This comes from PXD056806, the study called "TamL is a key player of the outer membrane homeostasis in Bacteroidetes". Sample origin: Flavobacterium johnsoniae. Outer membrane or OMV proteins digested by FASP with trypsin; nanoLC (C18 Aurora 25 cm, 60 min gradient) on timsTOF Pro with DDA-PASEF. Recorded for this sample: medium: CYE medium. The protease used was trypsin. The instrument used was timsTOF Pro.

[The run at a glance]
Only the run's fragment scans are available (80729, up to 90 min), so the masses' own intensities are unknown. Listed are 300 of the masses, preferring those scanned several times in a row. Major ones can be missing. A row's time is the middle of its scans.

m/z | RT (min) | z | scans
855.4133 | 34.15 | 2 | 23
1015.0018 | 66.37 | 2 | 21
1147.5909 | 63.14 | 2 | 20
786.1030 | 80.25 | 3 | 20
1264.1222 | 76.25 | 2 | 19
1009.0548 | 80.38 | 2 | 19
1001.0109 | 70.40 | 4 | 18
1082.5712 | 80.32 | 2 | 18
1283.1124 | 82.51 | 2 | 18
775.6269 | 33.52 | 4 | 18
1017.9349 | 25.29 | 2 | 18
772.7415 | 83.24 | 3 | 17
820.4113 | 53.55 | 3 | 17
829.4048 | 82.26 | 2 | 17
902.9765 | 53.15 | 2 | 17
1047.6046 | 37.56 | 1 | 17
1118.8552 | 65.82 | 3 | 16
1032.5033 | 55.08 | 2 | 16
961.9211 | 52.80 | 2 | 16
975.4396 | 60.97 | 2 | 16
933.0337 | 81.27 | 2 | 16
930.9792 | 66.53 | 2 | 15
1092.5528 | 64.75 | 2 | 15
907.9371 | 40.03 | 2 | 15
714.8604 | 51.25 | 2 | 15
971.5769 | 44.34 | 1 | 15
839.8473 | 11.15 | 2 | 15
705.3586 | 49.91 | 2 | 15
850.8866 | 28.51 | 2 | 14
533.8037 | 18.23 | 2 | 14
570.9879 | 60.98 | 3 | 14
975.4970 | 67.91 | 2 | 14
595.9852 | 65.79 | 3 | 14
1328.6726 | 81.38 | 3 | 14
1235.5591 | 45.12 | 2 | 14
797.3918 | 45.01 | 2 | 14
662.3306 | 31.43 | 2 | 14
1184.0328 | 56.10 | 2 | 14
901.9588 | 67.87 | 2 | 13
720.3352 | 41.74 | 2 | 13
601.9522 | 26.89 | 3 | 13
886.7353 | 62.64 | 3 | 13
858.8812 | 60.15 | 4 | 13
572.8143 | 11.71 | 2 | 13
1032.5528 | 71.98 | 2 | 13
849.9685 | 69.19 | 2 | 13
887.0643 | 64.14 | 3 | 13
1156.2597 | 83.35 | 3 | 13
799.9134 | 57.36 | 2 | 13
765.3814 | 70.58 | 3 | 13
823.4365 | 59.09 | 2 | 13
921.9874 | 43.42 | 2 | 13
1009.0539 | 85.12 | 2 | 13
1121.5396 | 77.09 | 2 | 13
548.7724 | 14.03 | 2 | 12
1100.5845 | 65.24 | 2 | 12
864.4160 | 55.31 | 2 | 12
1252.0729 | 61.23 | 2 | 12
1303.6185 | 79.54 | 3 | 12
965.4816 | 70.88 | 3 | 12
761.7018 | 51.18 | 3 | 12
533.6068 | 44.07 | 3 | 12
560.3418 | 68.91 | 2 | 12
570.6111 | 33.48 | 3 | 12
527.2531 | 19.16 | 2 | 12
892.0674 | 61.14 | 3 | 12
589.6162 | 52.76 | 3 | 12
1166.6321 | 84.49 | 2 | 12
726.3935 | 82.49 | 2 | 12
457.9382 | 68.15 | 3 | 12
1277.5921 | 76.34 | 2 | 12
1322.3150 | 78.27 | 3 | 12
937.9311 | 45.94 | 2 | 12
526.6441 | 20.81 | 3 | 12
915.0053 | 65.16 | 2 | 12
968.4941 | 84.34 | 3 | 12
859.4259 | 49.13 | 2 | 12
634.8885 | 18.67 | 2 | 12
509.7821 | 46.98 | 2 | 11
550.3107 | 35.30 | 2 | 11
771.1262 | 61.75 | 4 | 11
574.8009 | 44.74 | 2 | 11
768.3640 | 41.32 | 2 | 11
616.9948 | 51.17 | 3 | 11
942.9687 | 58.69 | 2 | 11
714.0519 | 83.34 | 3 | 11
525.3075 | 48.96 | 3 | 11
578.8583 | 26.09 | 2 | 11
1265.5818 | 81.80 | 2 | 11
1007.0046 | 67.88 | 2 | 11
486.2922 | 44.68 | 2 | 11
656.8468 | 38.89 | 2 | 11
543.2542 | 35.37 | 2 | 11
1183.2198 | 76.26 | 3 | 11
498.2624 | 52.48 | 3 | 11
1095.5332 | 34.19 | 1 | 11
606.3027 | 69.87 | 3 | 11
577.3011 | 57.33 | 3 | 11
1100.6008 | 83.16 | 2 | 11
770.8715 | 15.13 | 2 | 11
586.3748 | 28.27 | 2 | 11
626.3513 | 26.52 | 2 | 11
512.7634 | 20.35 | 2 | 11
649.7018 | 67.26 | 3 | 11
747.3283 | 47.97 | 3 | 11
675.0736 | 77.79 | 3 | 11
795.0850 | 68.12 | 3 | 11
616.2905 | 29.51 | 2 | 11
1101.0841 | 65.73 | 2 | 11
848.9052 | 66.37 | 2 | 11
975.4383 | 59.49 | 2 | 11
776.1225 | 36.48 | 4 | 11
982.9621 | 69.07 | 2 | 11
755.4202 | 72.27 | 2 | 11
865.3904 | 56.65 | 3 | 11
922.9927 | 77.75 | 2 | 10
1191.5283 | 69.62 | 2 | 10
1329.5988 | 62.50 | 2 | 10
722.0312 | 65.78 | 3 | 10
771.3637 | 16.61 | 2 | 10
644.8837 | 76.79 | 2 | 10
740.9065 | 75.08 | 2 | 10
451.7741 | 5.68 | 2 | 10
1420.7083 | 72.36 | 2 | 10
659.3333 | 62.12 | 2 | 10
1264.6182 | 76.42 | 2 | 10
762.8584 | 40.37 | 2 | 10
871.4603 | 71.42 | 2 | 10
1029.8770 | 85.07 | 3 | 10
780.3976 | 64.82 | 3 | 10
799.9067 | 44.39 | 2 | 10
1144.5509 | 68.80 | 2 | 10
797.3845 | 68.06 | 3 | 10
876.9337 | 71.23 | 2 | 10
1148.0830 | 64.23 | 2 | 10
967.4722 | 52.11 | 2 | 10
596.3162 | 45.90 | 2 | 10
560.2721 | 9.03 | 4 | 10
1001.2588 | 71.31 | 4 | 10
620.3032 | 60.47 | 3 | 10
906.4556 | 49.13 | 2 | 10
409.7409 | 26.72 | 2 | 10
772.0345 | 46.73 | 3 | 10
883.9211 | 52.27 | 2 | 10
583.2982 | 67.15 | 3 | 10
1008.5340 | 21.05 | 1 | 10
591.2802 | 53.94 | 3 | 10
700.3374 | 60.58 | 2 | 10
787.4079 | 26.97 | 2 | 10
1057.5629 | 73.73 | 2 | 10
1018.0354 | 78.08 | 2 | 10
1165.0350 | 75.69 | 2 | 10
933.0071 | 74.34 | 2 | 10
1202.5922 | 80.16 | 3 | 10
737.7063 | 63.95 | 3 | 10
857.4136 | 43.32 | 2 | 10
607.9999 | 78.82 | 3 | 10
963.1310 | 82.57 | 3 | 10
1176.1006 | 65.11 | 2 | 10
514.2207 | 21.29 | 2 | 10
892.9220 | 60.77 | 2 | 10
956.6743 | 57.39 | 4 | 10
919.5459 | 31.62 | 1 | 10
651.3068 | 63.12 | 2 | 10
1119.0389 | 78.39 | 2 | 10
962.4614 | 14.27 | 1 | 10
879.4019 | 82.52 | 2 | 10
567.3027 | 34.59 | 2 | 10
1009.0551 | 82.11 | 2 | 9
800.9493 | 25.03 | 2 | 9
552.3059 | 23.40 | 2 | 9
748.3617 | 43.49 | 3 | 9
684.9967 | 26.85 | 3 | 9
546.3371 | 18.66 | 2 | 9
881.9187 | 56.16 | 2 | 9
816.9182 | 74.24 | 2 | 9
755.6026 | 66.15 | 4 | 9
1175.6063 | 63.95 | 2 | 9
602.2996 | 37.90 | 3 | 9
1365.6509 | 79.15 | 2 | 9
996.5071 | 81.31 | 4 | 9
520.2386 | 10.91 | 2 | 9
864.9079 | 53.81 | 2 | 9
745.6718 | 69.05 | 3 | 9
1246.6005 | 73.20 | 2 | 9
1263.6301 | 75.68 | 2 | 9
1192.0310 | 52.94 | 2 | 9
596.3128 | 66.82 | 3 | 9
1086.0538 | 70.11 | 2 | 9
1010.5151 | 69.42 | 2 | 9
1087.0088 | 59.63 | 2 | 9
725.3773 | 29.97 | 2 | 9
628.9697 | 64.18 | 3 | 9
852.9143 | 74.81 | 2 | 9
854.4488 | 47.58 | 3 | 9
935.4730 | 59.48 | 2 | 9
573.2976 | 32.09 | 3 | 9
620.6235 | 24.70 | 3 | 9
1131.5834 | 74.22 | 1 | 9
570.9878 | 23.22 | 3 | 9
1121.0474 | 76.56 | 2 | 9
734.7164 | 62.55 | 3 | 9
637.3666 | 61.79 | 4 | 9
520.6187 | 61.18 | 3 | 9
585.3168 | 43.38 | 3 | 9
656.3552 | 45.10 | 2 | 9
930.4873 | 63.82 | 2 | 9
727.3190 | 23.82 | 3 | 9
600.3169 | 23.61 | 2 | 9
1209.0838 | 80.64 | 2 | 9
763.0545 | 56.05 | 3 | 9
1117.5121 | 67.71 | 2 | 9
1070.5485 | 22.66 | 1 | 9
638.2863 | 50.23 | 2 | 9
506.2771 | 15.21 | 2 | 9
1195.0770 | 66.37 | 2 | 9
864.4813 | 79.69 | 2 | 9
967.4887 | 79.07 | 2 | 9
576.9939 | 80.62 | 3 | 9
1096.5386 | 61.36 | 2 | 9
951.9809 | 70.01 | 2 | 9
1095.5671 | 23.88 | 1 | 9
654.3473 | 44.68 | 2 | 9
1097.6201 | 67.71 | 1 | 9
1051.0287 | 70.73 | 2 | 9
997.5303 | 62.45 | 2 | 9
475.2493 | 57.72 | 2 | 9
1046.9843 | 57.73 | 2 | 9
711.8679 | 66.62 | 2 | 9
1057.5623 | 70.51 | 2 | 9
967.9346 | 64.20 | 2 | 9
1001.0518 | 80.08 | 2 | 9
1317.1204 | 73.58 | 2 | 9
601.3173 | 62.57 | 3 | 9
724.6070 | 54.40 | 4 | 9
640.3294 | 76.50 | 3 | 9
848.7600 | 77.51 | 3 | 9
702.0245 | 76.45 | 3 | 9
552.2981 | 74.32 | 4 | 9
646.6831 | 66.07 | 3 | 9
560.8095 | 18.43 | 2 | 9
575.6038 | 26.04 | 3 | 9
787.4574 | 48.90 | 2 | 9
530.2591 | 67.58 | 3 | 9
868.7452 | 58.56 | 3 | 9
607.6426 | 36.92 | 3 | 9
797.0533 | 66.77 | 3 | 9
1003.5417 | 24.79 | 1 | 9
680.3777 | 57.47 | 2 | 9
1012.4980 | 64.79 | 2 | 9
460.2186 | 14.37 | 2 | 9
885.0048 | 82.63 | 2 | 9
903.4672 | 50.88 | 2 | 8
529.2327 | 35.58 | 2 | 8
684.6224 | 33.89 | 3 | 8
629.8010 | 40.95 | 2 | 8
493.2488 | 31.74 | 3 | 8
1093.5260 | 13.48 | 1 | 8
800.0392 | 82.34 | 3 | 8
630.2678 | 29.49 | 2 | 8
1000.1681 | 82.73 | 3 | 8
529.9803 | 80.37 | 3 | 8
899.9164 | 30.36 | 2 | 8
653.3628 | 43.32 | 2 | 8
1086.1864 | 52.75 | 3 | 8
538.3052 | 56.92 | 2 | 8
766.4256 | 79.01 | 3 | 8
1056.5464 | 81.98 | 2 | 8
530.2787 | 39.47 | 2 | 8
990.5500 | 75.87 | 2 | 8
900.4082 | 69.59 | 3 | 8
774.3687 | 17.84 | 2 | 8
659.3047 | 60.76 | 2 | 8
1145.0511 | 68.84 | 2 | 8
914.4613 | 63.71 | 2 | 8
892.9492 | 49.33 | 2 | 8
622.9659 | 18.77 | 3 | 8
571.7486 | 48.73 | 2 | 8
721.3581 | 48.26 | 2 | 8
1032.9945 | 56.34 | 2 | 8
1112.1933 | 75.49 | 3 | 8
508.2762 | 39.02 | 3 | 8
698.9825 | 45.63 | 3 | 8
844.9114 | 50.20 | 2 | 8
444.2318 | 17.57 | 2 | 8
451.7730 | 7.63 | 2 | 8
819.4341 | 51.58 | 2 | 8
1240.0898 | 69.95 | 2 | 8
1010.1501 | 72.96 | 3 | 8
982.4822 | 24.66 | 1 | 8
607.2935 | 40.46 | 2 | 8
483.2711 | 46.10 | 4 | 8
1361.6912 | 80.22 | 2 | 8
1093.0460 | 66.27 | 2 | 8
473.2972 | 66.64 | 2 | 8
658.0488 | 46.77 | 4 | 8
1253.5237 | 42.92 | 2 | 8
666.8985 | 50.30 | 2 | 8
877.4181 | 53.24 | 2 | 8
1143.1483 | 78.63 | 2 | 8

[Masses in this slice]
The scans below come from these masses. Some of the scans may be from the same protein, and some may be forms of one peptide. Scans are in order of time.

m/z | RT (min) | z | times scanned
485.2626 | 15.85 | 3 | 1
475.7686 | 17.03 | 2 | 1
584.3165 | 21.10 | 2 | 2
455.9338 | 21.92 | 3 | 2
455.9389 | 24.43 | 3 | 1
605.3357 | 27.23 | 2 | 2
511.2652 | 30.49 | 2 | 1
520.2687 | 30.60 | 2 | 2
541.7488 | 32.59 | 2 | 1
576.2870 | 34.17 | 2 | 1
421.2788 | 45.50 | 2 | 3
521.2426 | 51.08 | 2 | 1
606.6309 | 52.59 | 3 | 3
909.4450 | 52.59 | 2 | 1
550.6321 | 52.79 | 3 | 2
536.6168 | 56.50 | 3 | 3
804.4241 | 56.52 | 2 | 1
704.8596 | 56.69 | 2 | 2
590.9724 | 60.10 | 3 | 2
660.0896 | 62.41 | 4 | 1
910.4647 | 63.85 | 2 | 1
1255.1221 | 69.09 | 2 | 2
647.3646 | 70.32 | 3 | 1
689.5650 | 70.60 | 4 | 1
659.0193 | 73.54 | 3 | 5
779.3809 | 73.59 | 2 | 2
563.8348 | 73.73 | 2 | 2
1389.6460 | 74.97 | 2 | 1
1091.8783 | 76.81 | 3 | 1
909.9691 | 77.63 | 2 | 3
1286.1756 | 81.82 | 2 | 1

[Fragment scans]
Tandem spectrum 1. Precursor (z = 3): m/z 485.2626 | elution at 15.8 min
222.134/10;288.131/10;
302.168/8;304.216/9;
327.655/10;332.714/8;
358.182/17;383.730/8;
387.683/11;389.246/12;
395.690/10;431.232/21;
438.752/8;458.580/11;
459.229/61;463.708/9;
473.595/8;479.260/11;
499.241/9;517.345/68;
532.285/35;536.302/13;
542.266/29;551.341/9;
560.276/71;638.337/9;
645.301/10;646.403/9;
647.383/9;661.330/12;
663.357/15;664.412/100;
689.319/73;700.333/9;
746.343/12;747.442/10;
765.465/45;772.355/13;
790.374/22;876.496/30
Peak annotations:
y4: 517.35
y5 +F: 664.41
y5(2+): 332.71
y6 +T: 765.47
b4: 358.18
b5 +T: 459.23
b6 +T: 560.28
b7 +E: 689.32
b8 +T: 790.37
b8(2+): 395.69
y5-18: 646.40
y5-17: 647.38
y6-18: 747.44
y7-18: 876.50
y7-18(2+): 438.75
b6-18: 542.27
b8-18: 772.36
a5: 431.23
a6: 532.29
a7: 661.33
precursor-18(3+): 479.26
Best candidate: RGSGTTETFTIRK
Chance of being right: 0.99
From: Large ribosomal subunit protein bL19 (rplS, A5FHV5)

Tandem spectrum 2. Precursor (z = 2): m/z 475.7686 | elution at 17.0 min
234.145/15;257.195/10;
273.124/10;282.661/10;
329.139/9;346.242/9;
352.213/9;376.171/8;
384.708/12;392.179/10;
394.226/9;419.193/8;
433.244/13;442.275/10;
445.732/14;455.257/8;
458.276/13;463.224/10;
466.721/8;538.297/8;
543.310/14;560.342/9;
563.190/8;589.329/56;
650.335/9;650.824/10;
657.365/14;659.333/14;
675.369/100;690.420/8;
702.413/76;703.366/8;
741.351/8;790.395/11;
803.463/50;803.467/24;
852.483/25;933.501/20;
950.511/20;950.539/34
Peak annotations:
y2 +SK: 234.15
y5 +NVL: 560.34
y6 +D: 675.37
y7 +K: 803.46
y5-17: 543.31
y6-18: 657.37
Best candidate: FKDNVLSK
Chance of being right: 0.98
From: Peptidase family M3 Oligopeptidase A (Fjoh_0429, A5FMU9)

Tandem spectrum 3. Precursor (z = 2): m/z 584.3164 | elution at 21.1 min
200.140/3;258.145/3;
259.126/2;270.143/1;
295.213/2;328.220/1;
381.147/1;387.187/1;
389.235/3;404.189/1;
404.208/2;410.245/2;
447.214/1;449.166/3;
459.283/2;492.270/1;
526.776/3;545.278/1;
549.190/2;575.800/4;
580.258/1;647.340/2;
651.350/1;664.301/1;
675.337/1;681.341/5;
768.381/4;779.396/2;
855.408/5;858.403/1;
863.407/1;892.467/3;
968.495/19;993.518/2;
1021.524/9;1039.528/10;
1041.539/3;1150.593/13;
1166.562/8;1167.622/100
Peak annotations:
y3 +LEK: 389.24
y5 +YE: 681.34
y6 +S: 768.38
y7 +S: 855.41
y8 +L: 968.50
y9 +A: 1039.53
b2 +KA: 200.14
b7: 779.40
b8 +L: 892.47
b9 +E: 1021.52
y2-18: 258.15
y2-17: 259.13
b3-18: 295.21
precursor-17(2+): 575.80
precursor: 1167.62
Best candidate: KALSSYELEK
Chance of being right: 0.99
From: Outer membrane protein TolC (SAMN05444388_104238, A0A1M5MND3)

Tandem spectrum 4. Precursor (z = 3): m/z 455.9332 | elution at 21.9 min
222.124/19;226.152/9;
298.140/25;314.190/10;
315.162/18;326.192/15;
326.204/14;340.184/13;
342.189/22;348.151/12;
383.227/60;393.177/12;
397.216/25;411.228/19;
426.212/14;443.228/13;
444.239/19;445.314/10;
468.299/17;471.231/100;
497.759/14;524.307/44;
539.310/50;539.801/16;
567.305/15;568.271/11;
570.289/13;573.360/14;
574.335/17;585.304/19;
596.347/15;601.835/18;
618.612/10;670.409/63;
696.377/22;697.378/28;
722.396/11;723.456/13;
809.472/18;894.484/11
Peak annotations:
y5: 573.36
y6 +P: 670.41
b3 +RGQ: 342.19
b4 +E: 471.23
b6 +PK: 696.38
b7(2+) +P: 397.22
y11-18(2+): 596.35
b6-17(2+): 340.18
b11-17(2+): 601.84
a3: 314.19
internal-PEA: 298.14
internal-PEALL: 524.31
Best candidate: RGQEPKPEALLK
Chance of being right: 0.65
From: Peptidase family M3 Oligopeptidase A (Fjoh_0429, A5FMU9), if the peptide is right

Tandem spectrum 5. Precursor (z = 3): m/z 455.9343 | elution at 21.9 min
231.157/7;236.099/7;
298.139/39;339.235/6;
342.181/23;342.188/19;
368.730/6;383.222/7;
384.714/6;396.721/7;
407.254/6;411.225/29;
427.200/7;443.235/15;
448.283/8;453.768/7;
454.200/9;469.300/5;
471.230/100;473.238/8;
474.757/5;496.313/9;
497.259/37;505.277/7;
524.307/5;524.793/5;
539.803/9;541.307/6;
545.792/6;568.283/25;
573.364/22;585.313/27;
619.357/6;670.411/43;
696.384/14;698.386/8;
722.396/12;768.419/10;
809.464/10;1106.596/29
Peak annotations:
y5: 573.36
y6 +P: 670.41
y8(2+) +PK: 448.28
b3 +RGQ: 342.19
b4 +E: 471.23
b5 +P: 568.28
b6 +K: 696.38
b9(2+) +PEA: 497.26
b10 +L: 1106.60
b4-17: 454.20
a4: 443.24
internal-PEA: 298.14
internal-PEAL: 411.23
internal-PEALL: 524.31
Best candidate: RGQEPKPEALLK
Chance of being right: 0.99
From: Peptidase family M3 Oligopeptidase A (Fjoh_0429, A5FMU9)

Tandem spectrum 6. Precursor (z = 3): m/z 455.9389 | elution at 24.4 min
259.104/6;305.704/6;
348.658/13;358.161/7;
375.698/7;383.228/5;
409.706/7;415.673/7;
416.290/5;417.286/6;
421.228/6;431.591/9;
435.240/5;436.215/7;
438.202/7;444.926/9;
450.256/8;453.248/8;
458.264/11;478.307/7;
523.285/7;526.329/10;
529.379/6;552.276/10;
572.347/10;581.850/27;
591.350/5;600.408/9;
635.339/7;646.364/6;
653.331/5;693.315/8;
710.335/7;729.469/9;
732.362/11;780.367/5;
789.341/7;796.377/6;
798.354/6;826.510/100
Peak annotations:
y3 +LKR: 416.29
y4 +L: 529.38
y5 +A: 600.41
y6 +E: 729.47
y7 +P: 826.51
y9(2+) +PK: 526.33
y10-18(2+): 581.85
y11-17(2+): 646.36
b10-18(2+): 523.29
precursor-17(3+): 450.26
Best candidate: GQEPKPEALLKR
Chance of being right: 0.90
From: Peptidase family M3 Oligopeptidase A (Fjoh_0429, A5FMU9)

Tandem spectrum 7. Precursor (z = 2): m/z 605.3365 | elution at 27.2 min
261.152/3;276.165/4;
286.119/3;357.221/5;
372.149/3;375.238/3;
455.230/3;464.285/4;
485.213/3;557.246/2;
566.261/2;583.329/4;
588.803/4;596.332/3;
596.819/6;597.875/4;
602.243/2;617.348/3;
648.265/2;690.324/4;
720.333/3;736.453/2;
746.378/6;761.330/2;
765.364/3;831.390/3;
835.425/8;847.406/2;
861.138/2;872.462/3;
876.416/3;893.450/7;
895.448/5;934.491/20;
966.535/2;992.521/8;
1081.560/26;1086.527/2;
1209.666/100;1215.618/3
Peak annotations:
y4: 464.29
y7 +QNE: 835.43
y8 +V: 934.49
y9 +F: 1081.56
b2 +KF: 276.17
b3 +V: 375.24
b5 +QN: 617.35
b6 +E: 746.38
b7 +F: 893.45
b8 +V: 992.52
b3-18: 357.22
b7-17: 876.42
precursor-18(2+): 596.33
precursor-17(2+): 596.82
internal-QNE: 372.15
Best candidate: KFVQNEFVAK
Chance of being right: 0.99
From: Large ribosomal subunit protein bL19 (rplS, A5FHV5)

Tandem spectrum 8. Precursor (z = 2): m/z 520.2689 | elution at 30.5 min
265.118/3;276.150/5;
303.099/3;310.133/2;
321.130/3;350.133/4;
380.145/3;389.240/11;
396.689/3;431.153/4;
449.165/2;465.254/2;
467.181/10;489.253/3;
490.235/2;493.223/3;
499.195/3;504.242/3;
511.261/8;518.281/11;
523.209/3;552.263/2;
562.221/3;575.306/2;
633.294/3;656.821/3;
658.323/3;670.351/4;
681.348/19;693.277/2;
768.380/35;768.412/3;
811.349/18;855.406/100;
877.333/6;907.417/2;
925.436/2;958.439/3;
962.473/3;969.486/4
Compared with scan 3, the neutral mass is about 128.10 Da lighter. The peaks in common include that scan's y3, y5, y6 and y7.
Peak annotations:
y2 +EK: 276.15
y3 +L: 389.24
y4 +E: 518.28
y5 +Y: 681.35
y6 +S: 768.38
y7 +S: 855.41
b5-18: 504.24
b6-18: 633.29
precursor-18(2+): 511.26
internal-SYE: 380.15
Best candidate: ALSSYELEK
Chance of being right: 0.99
From: Outer membrane protein TolC (SAMN05444388_104238, A0A1M5MND3)

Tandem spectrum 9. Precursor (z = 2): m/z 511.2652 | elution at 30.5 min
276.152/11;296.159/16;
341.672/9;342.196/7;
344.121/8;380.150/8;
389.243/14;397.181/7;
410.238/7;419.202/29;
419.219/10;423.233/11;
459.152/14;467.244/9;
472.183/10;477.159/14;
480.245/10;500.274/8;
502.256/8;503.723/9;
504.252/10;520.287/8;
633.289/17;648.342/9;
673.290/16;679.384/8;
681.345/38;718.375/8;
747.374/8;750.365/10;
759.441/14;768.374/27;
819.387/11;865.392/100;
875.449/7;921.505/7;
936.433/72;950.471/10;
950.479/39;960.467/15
Against scan 8, the neutral mass is about 18.01 Da lighter. Shared peaks include that scan's y2, y3, y5 and y6.
Peak annotations:
y2 +EK: 276.15
y3 +L: 389.24
y5 +YE: 681.35
y6 +S: 768.37
y7(2+) +S[-18.0106]: 419.20
y8 +L: 950.48
b5: 504.25
b6 +E: 633.29
y4-18: 500.27
y6-18: 750.37
y7-18: 819.39
precursor-18(2+): 502.26
Best candidate: ALS[-18.0106]SYELEK
Chance of being right: 0.80
Other contenders: ALSS[-18.0106]YELEK (0.10)
Localization is not certain.
From: Outer membrane protein TolC (SAMN05444388_104238, A0A1M5MND3)

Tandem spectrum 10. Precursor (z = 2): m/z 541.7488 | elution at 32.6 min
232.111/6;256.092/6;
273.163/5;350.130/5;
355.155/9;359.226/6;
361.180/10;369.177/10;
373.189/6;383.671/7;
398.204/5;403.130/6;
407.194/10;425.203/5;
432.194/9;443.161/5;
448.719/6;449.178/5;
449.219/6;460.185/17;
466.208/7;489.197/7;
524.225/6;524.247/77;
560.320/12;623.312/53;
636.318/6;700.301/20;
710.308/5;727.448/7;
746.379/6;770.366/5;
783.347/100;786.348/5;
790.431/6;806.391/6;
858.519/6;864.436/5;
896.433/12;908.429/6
Peak annotations:
y3 +DAR: 361.18
y4 +Y: 524.25
y5 +V: 623.31
y6 +C[+57.0215]: 783.35
y7 +L: 896.43
y7(2+): 448.72
b4: 460.19
a4: 432.19
internal-LC[+57.0215]V: 373.19
y7(2+) 13C: 449.22
Best candidate: ADLC[+57.0215]VYDAR
Chance of being right: 0.99
From: RagB/SusD domain protein (Fjoh_0184, A5FNK0)

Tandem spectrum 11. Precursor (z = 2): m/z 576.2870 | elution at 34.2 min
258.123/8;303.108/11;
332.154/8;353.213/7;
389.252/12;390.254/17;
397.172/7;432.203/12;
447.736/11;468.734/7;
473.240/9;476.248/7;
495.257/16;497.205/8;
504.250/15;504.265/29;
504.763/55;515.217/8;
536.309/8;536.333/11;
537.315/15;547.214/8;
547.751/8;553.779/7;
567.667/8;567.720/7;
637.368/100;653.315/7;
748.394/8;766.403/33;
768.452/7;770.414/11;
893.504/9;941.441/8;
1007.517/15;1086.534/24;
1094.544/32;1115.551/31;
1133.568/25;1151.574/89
Peak annotations:
y3 +TIR: 389.25
y4 +F: 536.31
y5 +T: 637.37
y6 +E: 766.40
y9 +GTT[-18.0106]: 1007.52
y9(2+): 504.27
y10 +S: 1094.54
b6: 515.22
y6-18: 748.39
y9-18(2+): 495.26
b6-18: 497.21
precursor: 1151.57
Best candidate: GSGTT[-18.0106]ETFTIR
Chance of being right: 0.45
Other contenders: GSGT[-18.0106]TETFTIR (0.40)
Localization is not certain.
From: Large ribosomal subunit protein bL19 (rplS, A5FHV5)

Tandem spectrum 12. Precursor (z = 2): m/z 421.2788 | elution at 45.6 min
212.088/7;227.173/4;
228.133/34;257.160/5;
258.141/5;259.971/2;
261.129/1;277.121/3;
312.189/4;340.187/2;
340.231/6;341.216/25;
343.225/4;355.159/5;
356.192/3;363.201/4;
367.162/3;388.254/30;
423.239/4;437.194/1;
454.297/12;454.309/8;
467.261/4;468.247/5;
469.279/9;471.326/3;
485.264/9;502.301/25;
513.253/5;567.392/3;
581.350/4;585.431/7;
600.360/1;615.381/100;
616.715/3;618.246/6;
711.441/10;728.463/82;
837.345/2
Peak annotations:
y3 +LQK: 388.25
y4 +N: 502.30
y5 +L: 615.38
y6 +I: 728.46
b2 +II: 227.17
b4 +LN: 454.30
b5 +L: 567.39
y2-18: 257.16
y2-17: 258.14
y4-17: 485.26
y6-17: 711.44
internal-LN: 228.13
internal-ILN: 341.22
internal-NLQ: 356.19
Best candidate: IILNLQK
Chance of being right: 0.90
Other contenders: LLNLLQK (0.10)
More than one peptide fits the precursor and some of the fragments.
From: Outer membrane protein TolC (SAMN05444388_104238, A0A1M5MND3)

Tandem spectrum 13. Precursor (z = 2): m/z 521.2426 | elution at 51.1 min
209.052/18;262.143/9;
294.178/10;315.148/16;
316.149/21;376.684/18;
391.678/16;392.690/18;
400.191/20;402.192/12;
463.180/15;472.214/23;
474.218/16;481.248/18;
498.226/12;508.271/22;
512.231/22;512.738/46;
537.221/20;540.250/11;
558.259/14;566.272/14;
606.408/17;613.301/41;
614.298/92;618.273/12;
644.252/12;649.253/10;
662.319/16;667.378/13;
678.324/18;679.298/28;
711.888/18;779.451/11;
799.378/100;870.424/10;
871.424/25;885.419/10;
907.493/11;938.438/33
Peak annotations:
y2 +FK: 294.18
y5 +MTS: 613.30
y6 +W: 799.38
y6(2+): 400.19
y7 +A: 870.42
y6-17(2+): 391.68
b6-17: 644.25
precursor-18(2+): 512.23
precursor-17(2+): 512.74
Best candidate: NGAWMTSFK
Chance of being right: 0.98
From: Peptidase family M3 Oligopeptidase A (Fjoh_0429, A5FMU9)

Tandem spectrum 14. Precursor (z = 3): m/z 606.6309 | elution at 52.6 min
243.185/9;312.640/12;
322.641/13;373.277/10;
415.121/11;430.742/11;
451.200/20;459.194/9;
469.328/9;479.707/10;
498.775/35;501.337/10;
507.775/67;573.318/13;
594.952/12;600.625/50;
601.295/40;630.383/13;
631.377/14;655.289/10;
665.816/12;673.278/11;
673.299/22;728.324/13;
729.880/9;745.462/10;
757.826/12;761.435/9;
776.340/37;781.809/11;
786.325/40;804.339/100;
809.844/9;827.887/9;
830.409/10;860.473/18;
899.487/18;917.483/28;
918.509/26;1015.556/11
Peak annotations:
y3 +LLK: 373.28
y4 +Q: 501.34
y5 +E: 630.38
y7 +TE: 860.47
y7(2+): 430.74
y8 +G: 917.48
y9(2+) +P: 507.78
b6: 673.30
b7 +M: 804.34
b8(2+) +P: 451.20
b9(2+) +G: 479.71
y8-18: 899.49
y9-18(2+): 498.78
y12-17(2+): 665.82
b6-18: 655.29
b7-18: 786.33
b15-17(2+): 827.89
a7: 776.34
precursor-18(3+): 600.63
Best candidate: GLYHDSMPGTEEQLLK
Chance of being right: 0.90
From: Tyrosine--tRNA ligase (tyrS, A5FMI1)

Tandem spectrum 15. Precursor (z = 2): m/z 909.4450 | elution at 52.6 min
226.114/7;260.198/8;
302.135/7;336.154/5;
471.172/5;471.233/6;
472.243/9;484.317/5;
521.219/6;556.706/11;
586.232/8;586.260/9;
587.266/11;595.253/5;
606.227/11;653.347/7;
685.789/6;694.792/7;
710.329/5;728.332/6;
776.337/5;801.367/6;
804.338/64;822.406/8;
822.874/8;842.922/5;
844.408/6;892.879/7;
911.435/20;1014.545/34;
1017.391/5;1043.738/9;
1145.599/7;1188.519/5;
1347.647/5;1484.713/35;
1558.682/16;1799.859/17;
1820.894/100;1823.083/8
Peak annotations:
y2 +LK: 260.20
y9: 1014.55
y10 +M: 1145.60
y12 +DS: 1347.65
y13 +H: 1484.71
b4: 471.23
b5 +D: 586.26
b7 +SM: 804.34
b11: 1188.52
b14 +EQL: 1558.68
y4-17: 484.32
b10-18(2+): 521.22
a7: 776.34
Best candidate: GLYHDSMPGTEEQLLK
Chance of being right: 0.90
From: Tyrosine--tRNA ligase (tyrS, A5FMI1)

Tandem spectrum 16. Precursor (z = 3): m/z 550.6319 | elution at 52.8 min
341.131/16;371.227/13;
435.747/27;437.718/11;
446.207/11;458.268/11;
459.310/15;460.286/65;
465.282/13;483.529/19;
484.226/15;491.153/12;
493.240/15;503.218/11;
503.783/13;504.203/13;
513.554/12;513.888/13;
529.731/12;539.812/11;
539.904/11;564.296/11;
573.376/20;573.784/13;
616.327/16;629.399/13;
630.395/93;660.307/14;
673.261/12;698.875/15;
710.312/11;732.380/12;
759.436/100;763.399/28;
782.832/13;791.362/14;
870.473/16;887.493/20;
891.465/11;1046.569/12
Peak annotations:
y4: 460.29
y5 +L: 573.38
y6 +G: 630.40
y7 +E: 759.44
y8 +Q: 887.49
b3 +IKE: 371.23
b4 +S: 458.27
b6 +AS: 616.33
b7 +F: 763.40
b8 +Q: 891.47
y8-17: 870.47
b8-17(2+): 437.72
Best candidate: IKESASFQEGLATLR
Chance of being right: 0.99
From: Peptidase family M3 Oligopeptidase A (Fjoh_0429, A5FMU9)

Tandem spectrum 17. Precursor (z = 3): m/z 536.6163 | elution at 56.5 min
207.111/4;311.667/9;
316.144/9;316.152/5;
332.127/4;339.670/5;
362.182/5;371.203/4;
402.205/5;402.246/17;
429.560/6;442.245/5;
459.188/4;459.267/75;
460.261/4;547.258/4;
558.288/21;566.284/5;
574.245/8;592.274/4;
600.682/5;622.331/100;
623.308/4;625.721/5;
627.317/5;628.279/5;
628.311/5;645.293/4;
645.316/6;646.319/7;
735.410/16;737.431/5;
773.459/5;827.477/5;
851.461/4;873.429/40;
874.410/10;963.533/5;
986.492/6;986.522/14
Peak annotations:
y3 +LNR: 402.25
y4 +G: 459.27
y5 +Y: 622.33
y5(2+): 311.67
y6 +I: 735.41
y8 +LD: 963.53
b5: 558.29
b6 +S: 645.32
b8 +LD: 873.43
b9 +I: 986.52
y4-17: 442.25
b6-18: 627.32
b10-18(2+): 566.28
internal-SLD: 316.15
Best candidate: KTDNVSLDIYGLNR
Chance of being right: 0.90
From: RagB/SusD domain protein (Fjoh_0184, A5FNK0)

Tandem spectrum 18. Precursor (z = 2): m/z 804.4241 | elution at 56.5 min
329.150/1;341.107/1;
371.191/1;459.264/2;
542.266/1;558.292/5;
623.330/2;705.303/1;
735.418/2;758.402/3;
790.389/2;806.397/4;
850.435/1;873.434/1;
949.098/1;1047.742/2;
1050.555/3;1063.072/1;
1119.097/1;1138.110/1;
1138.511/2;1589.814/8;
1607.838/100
Same neutral mass as scan 17, at another charge and at about the same time. The peaks in common include that scan's b5, b8, y4 and y6.
Peak annotations:
y4: 459.26
y6 +IY: 735.42
y7 +D: 850.44
y9 +SL: 1050.56
b5: 558.29
b7 +SL: 758.40
b8 +D: 873.43
y11-18(2+): 623.33
b7-17(2+): 371.19
precursor: 1607.84
Best candidate: KTDNVSLDIYGLNR
Chance of being right: 0.90
From: RagB/SusD domain protein (Fjoh_0184, A5FNK0)

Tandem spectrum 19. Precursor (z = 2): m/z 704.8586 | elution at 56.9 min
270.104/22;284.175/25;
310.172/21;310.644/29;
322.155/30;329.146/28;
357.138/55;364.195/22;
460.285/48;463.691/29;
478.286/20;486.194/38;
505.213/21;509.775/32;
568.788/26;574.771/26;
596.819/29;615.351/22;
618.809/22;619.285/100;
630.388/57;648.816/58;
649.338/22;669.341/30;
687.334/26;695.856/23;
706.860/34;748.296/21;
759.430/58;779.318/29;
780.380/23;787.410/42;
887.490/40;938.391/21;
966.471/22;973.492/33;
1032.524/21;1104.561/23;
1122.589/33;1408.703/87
Compared with scan 16, this peptide measures about 241.17 Da lighter. Shared peaks include that scan's y4, y6, y7 and y8.
Peak annotations:
y4: 460.29
y6 +GL: 630.39
y7 +E: 759.43
y8 +Q: 887.49
y11(2+) +ASF: 596.82
b7: 779.32
y10-17: 1104.56
b3-18: 270.10
b4-18: 357.14
precursor-18(2+): 695.86
precursor: 1408.70
Best candidate: ESASFQEGLATLR
Chance of being right: 0.90
From: Peptidase family M3 Oligopeptidase A (Fjoh_0429, A5FMU9)

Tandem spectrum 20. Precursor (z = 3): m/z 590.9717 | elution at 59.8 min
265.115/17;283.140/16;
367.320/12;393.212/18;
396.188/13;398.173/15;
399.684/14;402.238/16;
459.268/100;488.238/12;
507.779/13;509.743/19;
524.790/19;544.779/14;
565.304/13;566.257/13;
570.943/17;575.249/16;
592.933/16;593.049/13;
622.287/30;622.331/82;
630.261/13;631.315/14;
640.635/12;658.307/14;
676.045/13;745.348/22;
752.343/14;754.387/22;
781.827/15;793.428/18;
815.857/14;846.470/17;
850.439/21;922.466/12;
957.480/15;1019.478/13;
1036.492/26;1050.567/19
Relative to scan 18, this peptide measures about 163.06 Da heavier. The peaks in common include scan 18's y4, y7 and y9. Moved by the same mass: scan 18's b8 to 1036.49 (b9 here).
Peak annotations:
y3 +LNR: 402.24
y4 +G: 459.27
y5 +Y: 622.33
y7 +DI: 850.44
y9 +SL: 1050.57
b3 +YKT: 393.21
b5 +DN: 622.29
b9: 1036.49
b7-17(2+): 396.19
b9-17: 1019.48
b9-18(2+): 509.74
Best candidate: YKTDNVSLDIYGLNR
Chance of being right: 0.99
From: RagB/SusD domain protein (Fjoh_0184, A5FNK0)

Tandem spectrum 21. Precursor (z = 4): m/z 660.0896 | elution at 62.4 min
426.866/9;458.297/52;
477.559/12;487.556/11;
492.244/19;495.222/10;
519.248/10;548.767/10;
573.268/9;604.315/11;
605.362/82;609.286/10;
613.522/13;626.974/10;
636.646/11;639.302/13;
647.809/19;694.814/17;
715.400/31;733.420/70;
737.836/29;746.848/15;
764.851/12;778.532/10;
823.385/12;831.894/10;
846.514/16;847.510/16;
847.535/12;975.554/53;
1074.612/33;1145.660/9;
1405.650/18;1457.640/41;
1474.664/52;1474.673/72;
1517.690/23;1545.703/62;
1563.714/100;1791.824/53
Peak annotations:
y4: 458.30
y5 +F: 605.36
y6 +Q: 733.42
y7 +L: 846.51
y8 +E: 975.55
y9 +V: 1074.61
y10 +A: 1145.66
b5: 604.32
b11(2+): 639.30
b12 +Q: 1405.65
b13(2+) +S: 746.85
b14 +A: 1563.71
b15(2+) +V: 831.89
b16 +E: 1791.82
y6-18: 715.40
b10-18(2+): 573.27
b12-17(2+): 694.81
b13-18: 1474.67
b13-18(2+): 737.84
b14-18: 1545.70
b15-17(2+): 823.39
y7 13C: 847.51
Best candidate: KQFAEATHSYNQSAVELQFPTIK
Chance of being right: 0.90
From: Outer membrane protein TolC (SAMN05444388_104238, A0A1M5MND3)

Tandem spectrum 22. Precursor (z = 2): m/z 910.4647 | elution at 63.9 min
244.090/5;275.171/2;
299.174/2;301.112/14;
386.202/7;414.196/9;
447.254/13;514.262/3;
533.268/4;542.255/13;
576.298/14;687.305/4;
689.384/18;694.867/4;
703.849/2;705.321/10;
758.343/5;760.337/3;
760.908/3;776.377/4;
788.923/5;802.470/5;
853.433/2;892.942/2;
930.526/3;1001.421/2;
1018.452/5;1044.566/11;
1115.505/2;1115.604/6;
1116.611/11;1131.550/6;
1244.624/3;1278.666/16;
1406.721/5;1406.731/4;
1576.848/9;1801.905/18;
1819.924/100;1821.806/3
Peak annotations:
y2 +QK: 275.17
y4 +TA: 447.25
y5 +E: 576.30
y6 +I: 689.38
y7 +I: 802.47
y8 +Q: 930.53
y9 +N: 1044.57
y10 +A: 1115.60
y11 +Y: 1278.67
y12 +Q: 1406.73
y14 +GL: 1576.85
y14(2+): 788.92
y15(2+) +E: 853.43
b2 +NE: 244.09
b3 +G: 301.11
b4 +L: 414.20
b5 +Q: 542.26
b6 +Y: 705.32
b9 +ANQ: 1018.45
b10 +I: 1131.55
b11 +I: 1244.62
y12-18(2+): 694.87
b6-18: 687.31
b7-18: 758.34
b9-17: 1001.42
a4: 386.20
a5: 514.26
precursor: 1819.92
Best candidate: NEGLQYANQIIETAQK
Chance of being right: 0.99
From: Outer membrane protein TolC (SAMN05444388_104238, A0A1M5MND3)

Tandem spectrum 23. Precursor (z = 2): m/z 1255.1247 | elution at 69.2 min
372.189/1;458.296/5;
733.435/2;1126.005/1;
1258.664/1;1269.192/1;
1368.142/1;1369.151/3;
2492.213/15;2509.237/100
Peak annotations:
y4: 458.30
y6 +QF: 733.44
precursor: 2509.24
Best candidate: QFAEATHSYNQSAVELQFPTIK
Chance of being right: 0.60
From: Outer membrane protein TolC (SAMN05444388_104238, A0A1M5MND3), if the peptide is right

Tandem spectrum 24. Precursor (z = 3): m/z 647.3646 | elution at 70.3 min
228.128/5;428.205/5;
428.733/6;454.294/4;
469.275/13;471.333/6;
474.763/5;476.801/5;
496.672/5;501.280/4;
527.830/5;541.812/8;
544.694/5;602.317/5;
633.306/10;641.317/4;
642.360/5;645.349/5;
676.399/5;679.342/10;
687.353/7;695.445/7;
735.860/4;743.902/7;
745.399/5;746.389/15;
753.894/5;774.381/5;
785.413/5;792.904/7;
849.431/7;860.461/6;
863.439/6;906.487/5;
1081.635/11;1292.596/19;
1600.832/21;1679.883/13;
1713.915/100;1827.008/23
Peak annotations:
y5: 633.31
y6 +L: 746.39
y11(2+): 687.35
y12(2+) +L: 743.90
y13 +N: 1600.83
y14 +L: 1713.92
y15 +I: 1827.01
b4: 454.29
b6 +LQ: 695.45
b8(2+) +KE: 476.80
b9 +E: 1081.64
Best candidate: IILNLQKEELLN[-17.0265]NFQK
Chance of being right: 0.30
Other contenders: IILNLQKEELLNN[-17.0265]FQK (0.30); IILNLQKEELLNNFQ[-17.0265]K (0.15)
Localization is not certain.
From: Outer membrane protein TolC (SAMN05444388_104238, A0A1M5MND3), if the peptide is right

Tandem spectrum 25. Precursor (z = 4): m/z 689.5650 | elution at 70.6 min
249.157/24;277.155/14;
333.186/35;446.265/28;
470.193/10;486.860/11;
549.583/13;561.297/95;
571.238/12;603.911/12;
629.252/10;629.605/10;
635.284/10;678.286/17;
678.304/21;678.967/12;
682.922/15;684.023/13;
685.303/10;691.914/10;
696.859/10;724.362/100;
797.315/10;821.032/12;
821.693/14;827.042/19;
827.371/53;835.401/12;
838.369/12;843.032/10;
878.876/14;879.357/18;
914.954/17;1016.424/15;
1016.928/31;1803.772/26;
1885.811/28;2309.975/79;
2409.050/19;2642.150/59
Peak annotations: none made
Best candidate: no peptide assigned

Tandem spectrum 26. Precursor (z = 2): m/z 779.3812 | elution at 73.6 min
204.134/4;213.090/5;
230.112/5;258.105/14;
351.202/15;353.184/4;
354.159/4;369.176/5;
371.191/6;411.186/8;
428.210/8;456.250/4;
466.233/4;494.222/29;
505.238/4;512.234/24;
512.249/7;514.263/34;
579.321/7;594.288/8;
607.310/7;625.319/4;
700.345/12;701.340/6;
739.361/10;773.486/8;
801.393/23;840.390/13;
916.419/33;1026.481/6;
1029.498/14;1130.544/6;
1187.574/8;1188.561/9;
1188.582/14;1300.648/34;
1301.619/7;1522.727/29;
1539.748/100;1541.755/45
Peak annotations:
y2 +GK: 204.13
y3 +F: 351.20
y4 +Y: 514.26
y5 +W: 700.35
y6 +T: 801.39
y7 +D: 916.42
y8 +L: 1029.50
y9 +T: 1130.54
y10 +G: 1187.57
y10(2+): 594.29
y11 +L: 1300.65
b2 +QE: 258.11
b3 +L: 371.19
b4 +G: 428.21
b3-18: 353.18
b3-17: 354.16
b4-17: 411.19
b5-17: 512.23
b6-17: 625.32
b7-18: 739.36
b9-18: 1026.48
a2: 230.11
Best candidate: QELGTLDTWYFGK
Chance of being right: 0.99
From: RagB/SusD domain protein (Fjoh_0184, A5FNK0)

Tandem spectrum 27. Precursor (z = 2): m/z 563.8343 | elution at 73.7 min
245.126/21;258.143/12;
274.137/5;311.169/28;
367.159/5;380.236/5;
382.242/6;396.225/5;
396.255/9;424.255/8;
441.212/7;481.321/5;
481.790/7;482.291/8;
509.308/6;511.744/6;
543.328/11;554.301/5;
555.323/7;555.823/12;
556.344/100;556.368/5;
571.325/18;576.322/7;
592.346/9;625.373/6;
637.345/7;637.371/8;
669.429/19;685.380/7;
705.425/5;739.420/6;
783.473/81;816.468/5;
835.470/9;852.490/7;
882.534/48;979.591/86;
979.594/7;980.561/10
Peak annotations:
y5: 556.34
y6 +L: 669.43
y7 +N: 783.47
y8 +V: 882.53
y9 +P: 979.59
b2 +FP: 245.13
b5 +VNL: 571.33
b7 +PA: 739.42
b8 +L: 852.49
b9 +Q: 980.56
y2-17: 258.14
y9-17(2+): 481.79
b4-17: 441.21
b5-17: 554.30
b8-17: 835.47
a5: 543.33
precursor-17(2+): 555.32
internal-PVN: 311.17
internal-NLPA: 396.23
internal-PVNL: 424.26
internal-PVNLPA: 592.35
y9-17(2+) 13C: 482.29
Best candidate: FPVNLPALQK
Chance of being right: 0.99
From: Large ribosomal subunit protein bL19 (rplS, A5FHV5)

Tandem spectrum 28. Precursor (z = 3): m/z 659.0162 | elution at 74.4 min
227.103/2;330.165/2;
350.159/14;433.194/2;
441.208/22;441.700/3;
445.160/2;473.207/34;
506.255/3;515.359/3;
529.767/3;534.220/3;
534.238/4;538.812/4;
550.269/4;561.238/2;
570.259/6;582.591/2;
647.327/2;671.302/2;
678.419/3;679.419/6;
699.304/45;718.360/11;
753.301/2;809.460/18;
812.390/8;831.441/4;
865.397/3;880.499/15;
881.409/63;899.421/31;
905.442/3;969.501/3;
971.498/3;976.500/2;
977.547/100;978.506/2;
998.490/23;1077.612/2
Peak annotations:
y5: 515.36
y6 +Y: 678.42
y7 +M: 809.46
y8 +A: 880.50
y9 +P: 977.55
y10(2+) +V: 538.81
b4: 473.21
b5 +P: 570.26
b6 +E: 699.30
b6(2+): 350.16
b7 +L: 812.39
b8 +S: 899.42
b9 +V: 998.49
b8-18: 881.41
b8-18(2+): 441.21
b8-17(2+): 441.70
internal-PE: 227.10
internal-ELS: 330.17
internal-PAMYA: 534.24
internal-PAMYAL: 647.33
Best candidate: RSNDPELSVPAMYALALK
Chance of being right: 0.99
From: RagB/SusD domain protein (Fjoh_0184, A5FNK0)

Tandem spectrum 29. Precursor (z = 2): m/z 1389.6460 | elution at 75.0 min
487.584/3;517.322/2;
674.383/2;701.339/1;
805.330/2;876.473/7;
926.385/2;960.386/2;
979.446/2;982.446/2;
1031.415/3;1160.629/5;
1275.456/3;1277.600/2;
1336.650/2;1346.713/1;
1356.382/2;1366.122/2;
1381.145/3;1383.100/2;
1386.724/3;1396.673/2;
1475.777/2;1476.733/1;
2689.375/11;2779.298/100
Peak annotations:
y6: 674.38
y8 +TT: 876.47
y11 +GNI: 1160.63
y12 +W: 1346.71
precursor-17(2+): 1381.15
Best candidate: NNNC[+57.0215]LLQMGGSDQWGNITTGTELVR
Chance of being right: 0.60
From: Tyrosine--tRNA ligase (tyrS, A5FMI1), if the peptide is right

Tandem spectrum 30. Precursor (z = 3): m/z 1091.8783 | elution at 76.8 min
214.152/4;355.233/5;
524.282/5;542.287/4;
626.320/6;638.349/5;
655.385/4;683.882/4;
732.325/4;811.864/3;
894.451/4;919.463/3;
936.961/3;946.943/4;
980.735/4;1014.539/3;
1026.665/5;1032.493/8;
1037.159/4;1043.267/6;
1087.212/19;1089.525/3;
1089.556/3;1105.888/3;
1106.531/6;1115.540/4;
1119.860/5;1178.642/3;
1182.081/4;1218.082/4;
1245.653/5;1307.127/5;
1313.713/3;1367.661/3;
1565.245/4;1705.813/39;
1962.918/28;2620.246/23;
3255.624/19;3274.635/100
Peak annotations:
y5: 626.32
y15: 1705.81
y17 +AW: 1962.92
y21(2+): 1182.08
y24 +GEA: 2620.25
b3 +QLI: 355.23
b9-17: 894.45
a2: 214.15
Best candidate: QLIADLGEASTLVAWPNETSYTSTVEHVNK
Chance of being right: 0.60
From: RagB/SusD domain protein (Fjoh_0184, A5FNK0), if the peptide is right

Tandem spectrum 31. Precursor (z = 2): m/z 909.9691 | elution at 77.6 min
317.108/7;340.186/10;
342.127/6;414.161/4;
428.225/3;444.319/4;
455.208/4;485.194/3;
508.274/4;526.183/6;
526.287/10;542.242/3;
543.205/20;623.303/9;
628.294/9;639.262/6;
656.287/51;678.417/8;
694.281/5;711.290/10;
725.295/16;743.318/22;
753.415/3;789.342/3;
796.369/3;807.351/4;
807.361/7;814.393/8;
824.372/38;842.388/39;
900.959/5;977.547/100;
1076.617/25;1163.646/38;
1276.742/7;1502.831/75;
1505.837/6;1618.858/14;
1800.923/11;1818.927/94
Against scan 28, this peptide measures about 156.10 Da lighter. Shared peaks include that scan's y6 and y9. Shifted by that mass: that scan's b4 to 317.11 (b3 here), b5 to 414.16 (b4 here), b6 to 543.21 (b5 here), b7 to 656.29 (b6 here), b8 to 743.32 (b7 here).
Peak annotations:
y4: 444.32
y6 +YA: 678.42
y9 +PAM: 977.55
y10 +V: 1076.62
y11 +S: 1163.65
y12 +L: 1276.74
y14 +PE: 1502.83
b3 +SND: 317.11
b4 +P: 414.16
b5 +E: 543.21
b6 +L: 656.29
b7 +S: 743.32
b8 +V: 842.39
b5-17: 526.18
b6-17: 639.26
b8-18: 824.37
a6: 628.29
a8: 814.39
precursor-18(2+): 900.96
precursor: 1818.93
internal-PEL: 340.19
internal-DPE: 342.13
internal-PELSV: 526.29
Best candidate: SNDPELSVPAMYALALK
Chance of being right: 0.99
From: RagB/SusD domain protein (Fjoh_0184, A5FNK0)

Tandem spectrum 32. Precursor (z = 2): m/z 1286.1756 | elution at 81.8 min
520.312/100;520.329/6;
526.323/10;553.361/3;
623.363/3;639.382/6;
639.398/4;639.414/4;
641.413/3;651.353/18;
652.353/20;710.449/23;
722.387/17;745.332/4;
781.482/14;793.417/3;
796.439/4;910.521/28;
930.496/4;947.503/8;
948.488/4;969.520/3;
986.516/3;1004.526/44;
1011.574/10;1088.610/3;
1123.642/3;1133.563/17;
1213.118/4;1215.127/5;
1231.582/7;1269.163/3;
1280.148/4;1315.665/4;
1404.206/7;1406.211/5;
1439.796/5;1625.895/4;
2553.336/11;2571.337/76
Peak annotations:
y4: 520.31
y5 +M: 651.35
y6 +A: 722.39
y7 +A: 793.42
y9 +PG: 947.50
y10 +G: 1004.53
y11 +E: 1133.56
b5: 526.32
b6 +I: 639.41
b7 +A: 710.45
b8 +A: 781.48
b9 +E: 910.52
b10 +T: 1011.57
precursor: 2571.34
Best candidate: AEVLLIAAETANELEGPGAAMPYLK
Chance of being right: 0.99
From: RagB/SusD domain protein (Fjoh_0184, A5FNK0)

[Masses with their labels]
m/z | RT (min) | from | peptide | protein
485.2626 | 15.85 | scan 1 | RGSGTTETFTIRK | rplS
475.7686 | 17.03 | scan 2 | FKDNVLSK | Peptidase family M3 Oligopeptidase A (A5FMU9)
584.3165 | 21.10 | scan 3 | KALSSYELEK | Outer membrane protein TolC (A0A1M5MND3)
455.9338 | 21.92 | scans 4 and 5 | RGQEPKPEALLK | Peptidase family M3 Oligopeptidase A (A5FMU9)
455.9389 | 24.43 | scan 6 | GQEPKPEALLKR | Peptidase family M3 Oligopeptidase A (A5FMU9)
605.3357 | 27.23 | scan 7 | KFVQNEFVAK | rplS
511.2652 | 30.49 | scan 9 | ALS[-18.0106]SYELEK (site uncertain) | Outer membrane protein TolC (A0A1M5MND3)
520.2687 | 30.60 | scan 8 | ALSSYELEK | Outer membrane protein TolC (A0A1M5MND3)
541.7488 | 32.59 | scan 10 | ADLC[+57.0215]VYDAR | RagB/SusD domain protein (A5FNK0)
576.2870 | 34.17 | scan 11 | GSGTT[-18.0106]ETFTIR (site uncertain) | rplS
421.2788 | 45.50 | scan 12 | IILNLQK | Outer membrane protein TolC (A0A1M5MND3)
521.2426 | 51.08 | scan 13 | NGAWMTSFK | Peptidase family M3 Oligopeptidase A (A5FMU9)
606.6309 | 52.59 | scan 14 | GLYHDSMPGTEEQLLK | tyrS
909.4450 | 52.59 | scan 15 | GLYHDSMPGTEEQLLK | tyrS
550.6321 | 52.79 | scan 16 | IKESASFQEGLATLR | Peptidase family M3 Oligopeptidase A (A5FMU9)
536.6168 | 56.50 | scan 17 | KTDNVSLDIYGLNR | RagB/SusD domain protein (A5FNK0)
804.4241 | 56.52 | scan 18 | KTDNVSLDIYGLNR | RagB/SusD domain protein (A5FNK0)
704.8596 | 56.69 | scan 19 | ESASFQEGLATLR | Peptidase family M3 Oligopeptidase A (A5FMU9)
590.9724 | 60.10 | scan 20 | YKTDNVSLDIYGLNR | RagB/SusD domain protein (A5FNK0)
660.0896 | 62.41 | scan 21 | KQFAEATHSYNQSAVELQFPTIK | Outer membrane protein TolC (A0A1M5MND3)
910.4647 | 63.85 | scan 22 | NEGLQYANQIIETAQK | Outer membrane protein TolC (A0A1M5MND3)
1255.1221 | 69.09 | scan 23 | QFAEATHSYNQSAVELQFPTIK (uncertain) | Outer membrane protein TolC (A0A1M5MND3), if the peptide is right
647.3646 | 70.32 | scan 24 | IILNLQKEELLN[-17.0265]NFQK (only a guess) | Outer membrane protein TolC (A0A1M5MND3), if the peptide is right
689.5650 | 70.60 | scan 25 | unknown | -
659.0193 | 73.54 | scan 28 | RSNDPELSVPAMYALALK | RagB/SusD domain protein (A5FNK0)
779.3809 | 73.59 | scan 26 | QELGTLDTWYFGK | RagB/SusD domain protein (A5FNK0)
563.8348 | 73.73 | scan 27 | FPVNLPALQK | rplS
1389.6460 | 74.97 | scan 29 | NNNC[+57.0215]LLQMGGSDQWGNITTGTELVR (uncertain) | tyrS, if the peptide is right
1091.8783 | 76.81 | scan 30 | QLIADLGEASTLVAWPNETSYTSTVEHVNK (uncertain) | RagB/SusD domain protein (A5FNK0), if the peptide is right
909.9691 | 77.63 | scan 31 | SNDPELSVPAMYALALK | RagB/SusD domain protein (A5FNK0)
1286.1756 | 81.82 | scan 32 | AEVLLIAAETANELEGPGAAMPYLK | RagB/SusD domain protein (A5FNK0)

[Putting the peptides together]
- Scans 1, 7, 11 and 27: 4 peptides of Large ribosomal subunit protein bL19 (rplS, A5FHV5). These scans cover residues 6-15, 52-64 and 75-84 of its 116 residues.
- Scans 2, 5, 6, 13, 16 and 19: 6 peptides of Peptidase family M3 Oligopeptidase A (Fjoh_0429, A5FMU9). These scans cover residues 418-426, 533-547, 638-645 and 659-671 of its 675 residues. Scan 4 may belong here too.
- Scans 3, 8, 9, 12, 21 and 22: 5 peptides of Outer membrane protein TolC (SAMN05444388_104238, A0A1M5MND3). These scans cover residues 126-135, 324-330, 349-364 and 388-410 of its 412 residues. Scans 23 and 24 may belong here too.
- Scans 10, 17, 18, 20, 26, 28, 31 and 32: 7 peptides of RagB/SusD domain protein (Fjoh_0184, A5FNK0). These scans cover residues 91-99, 246-263, 377-389, 415-439 and 528-542 of its 604 residues. Scan 30 may belong here too.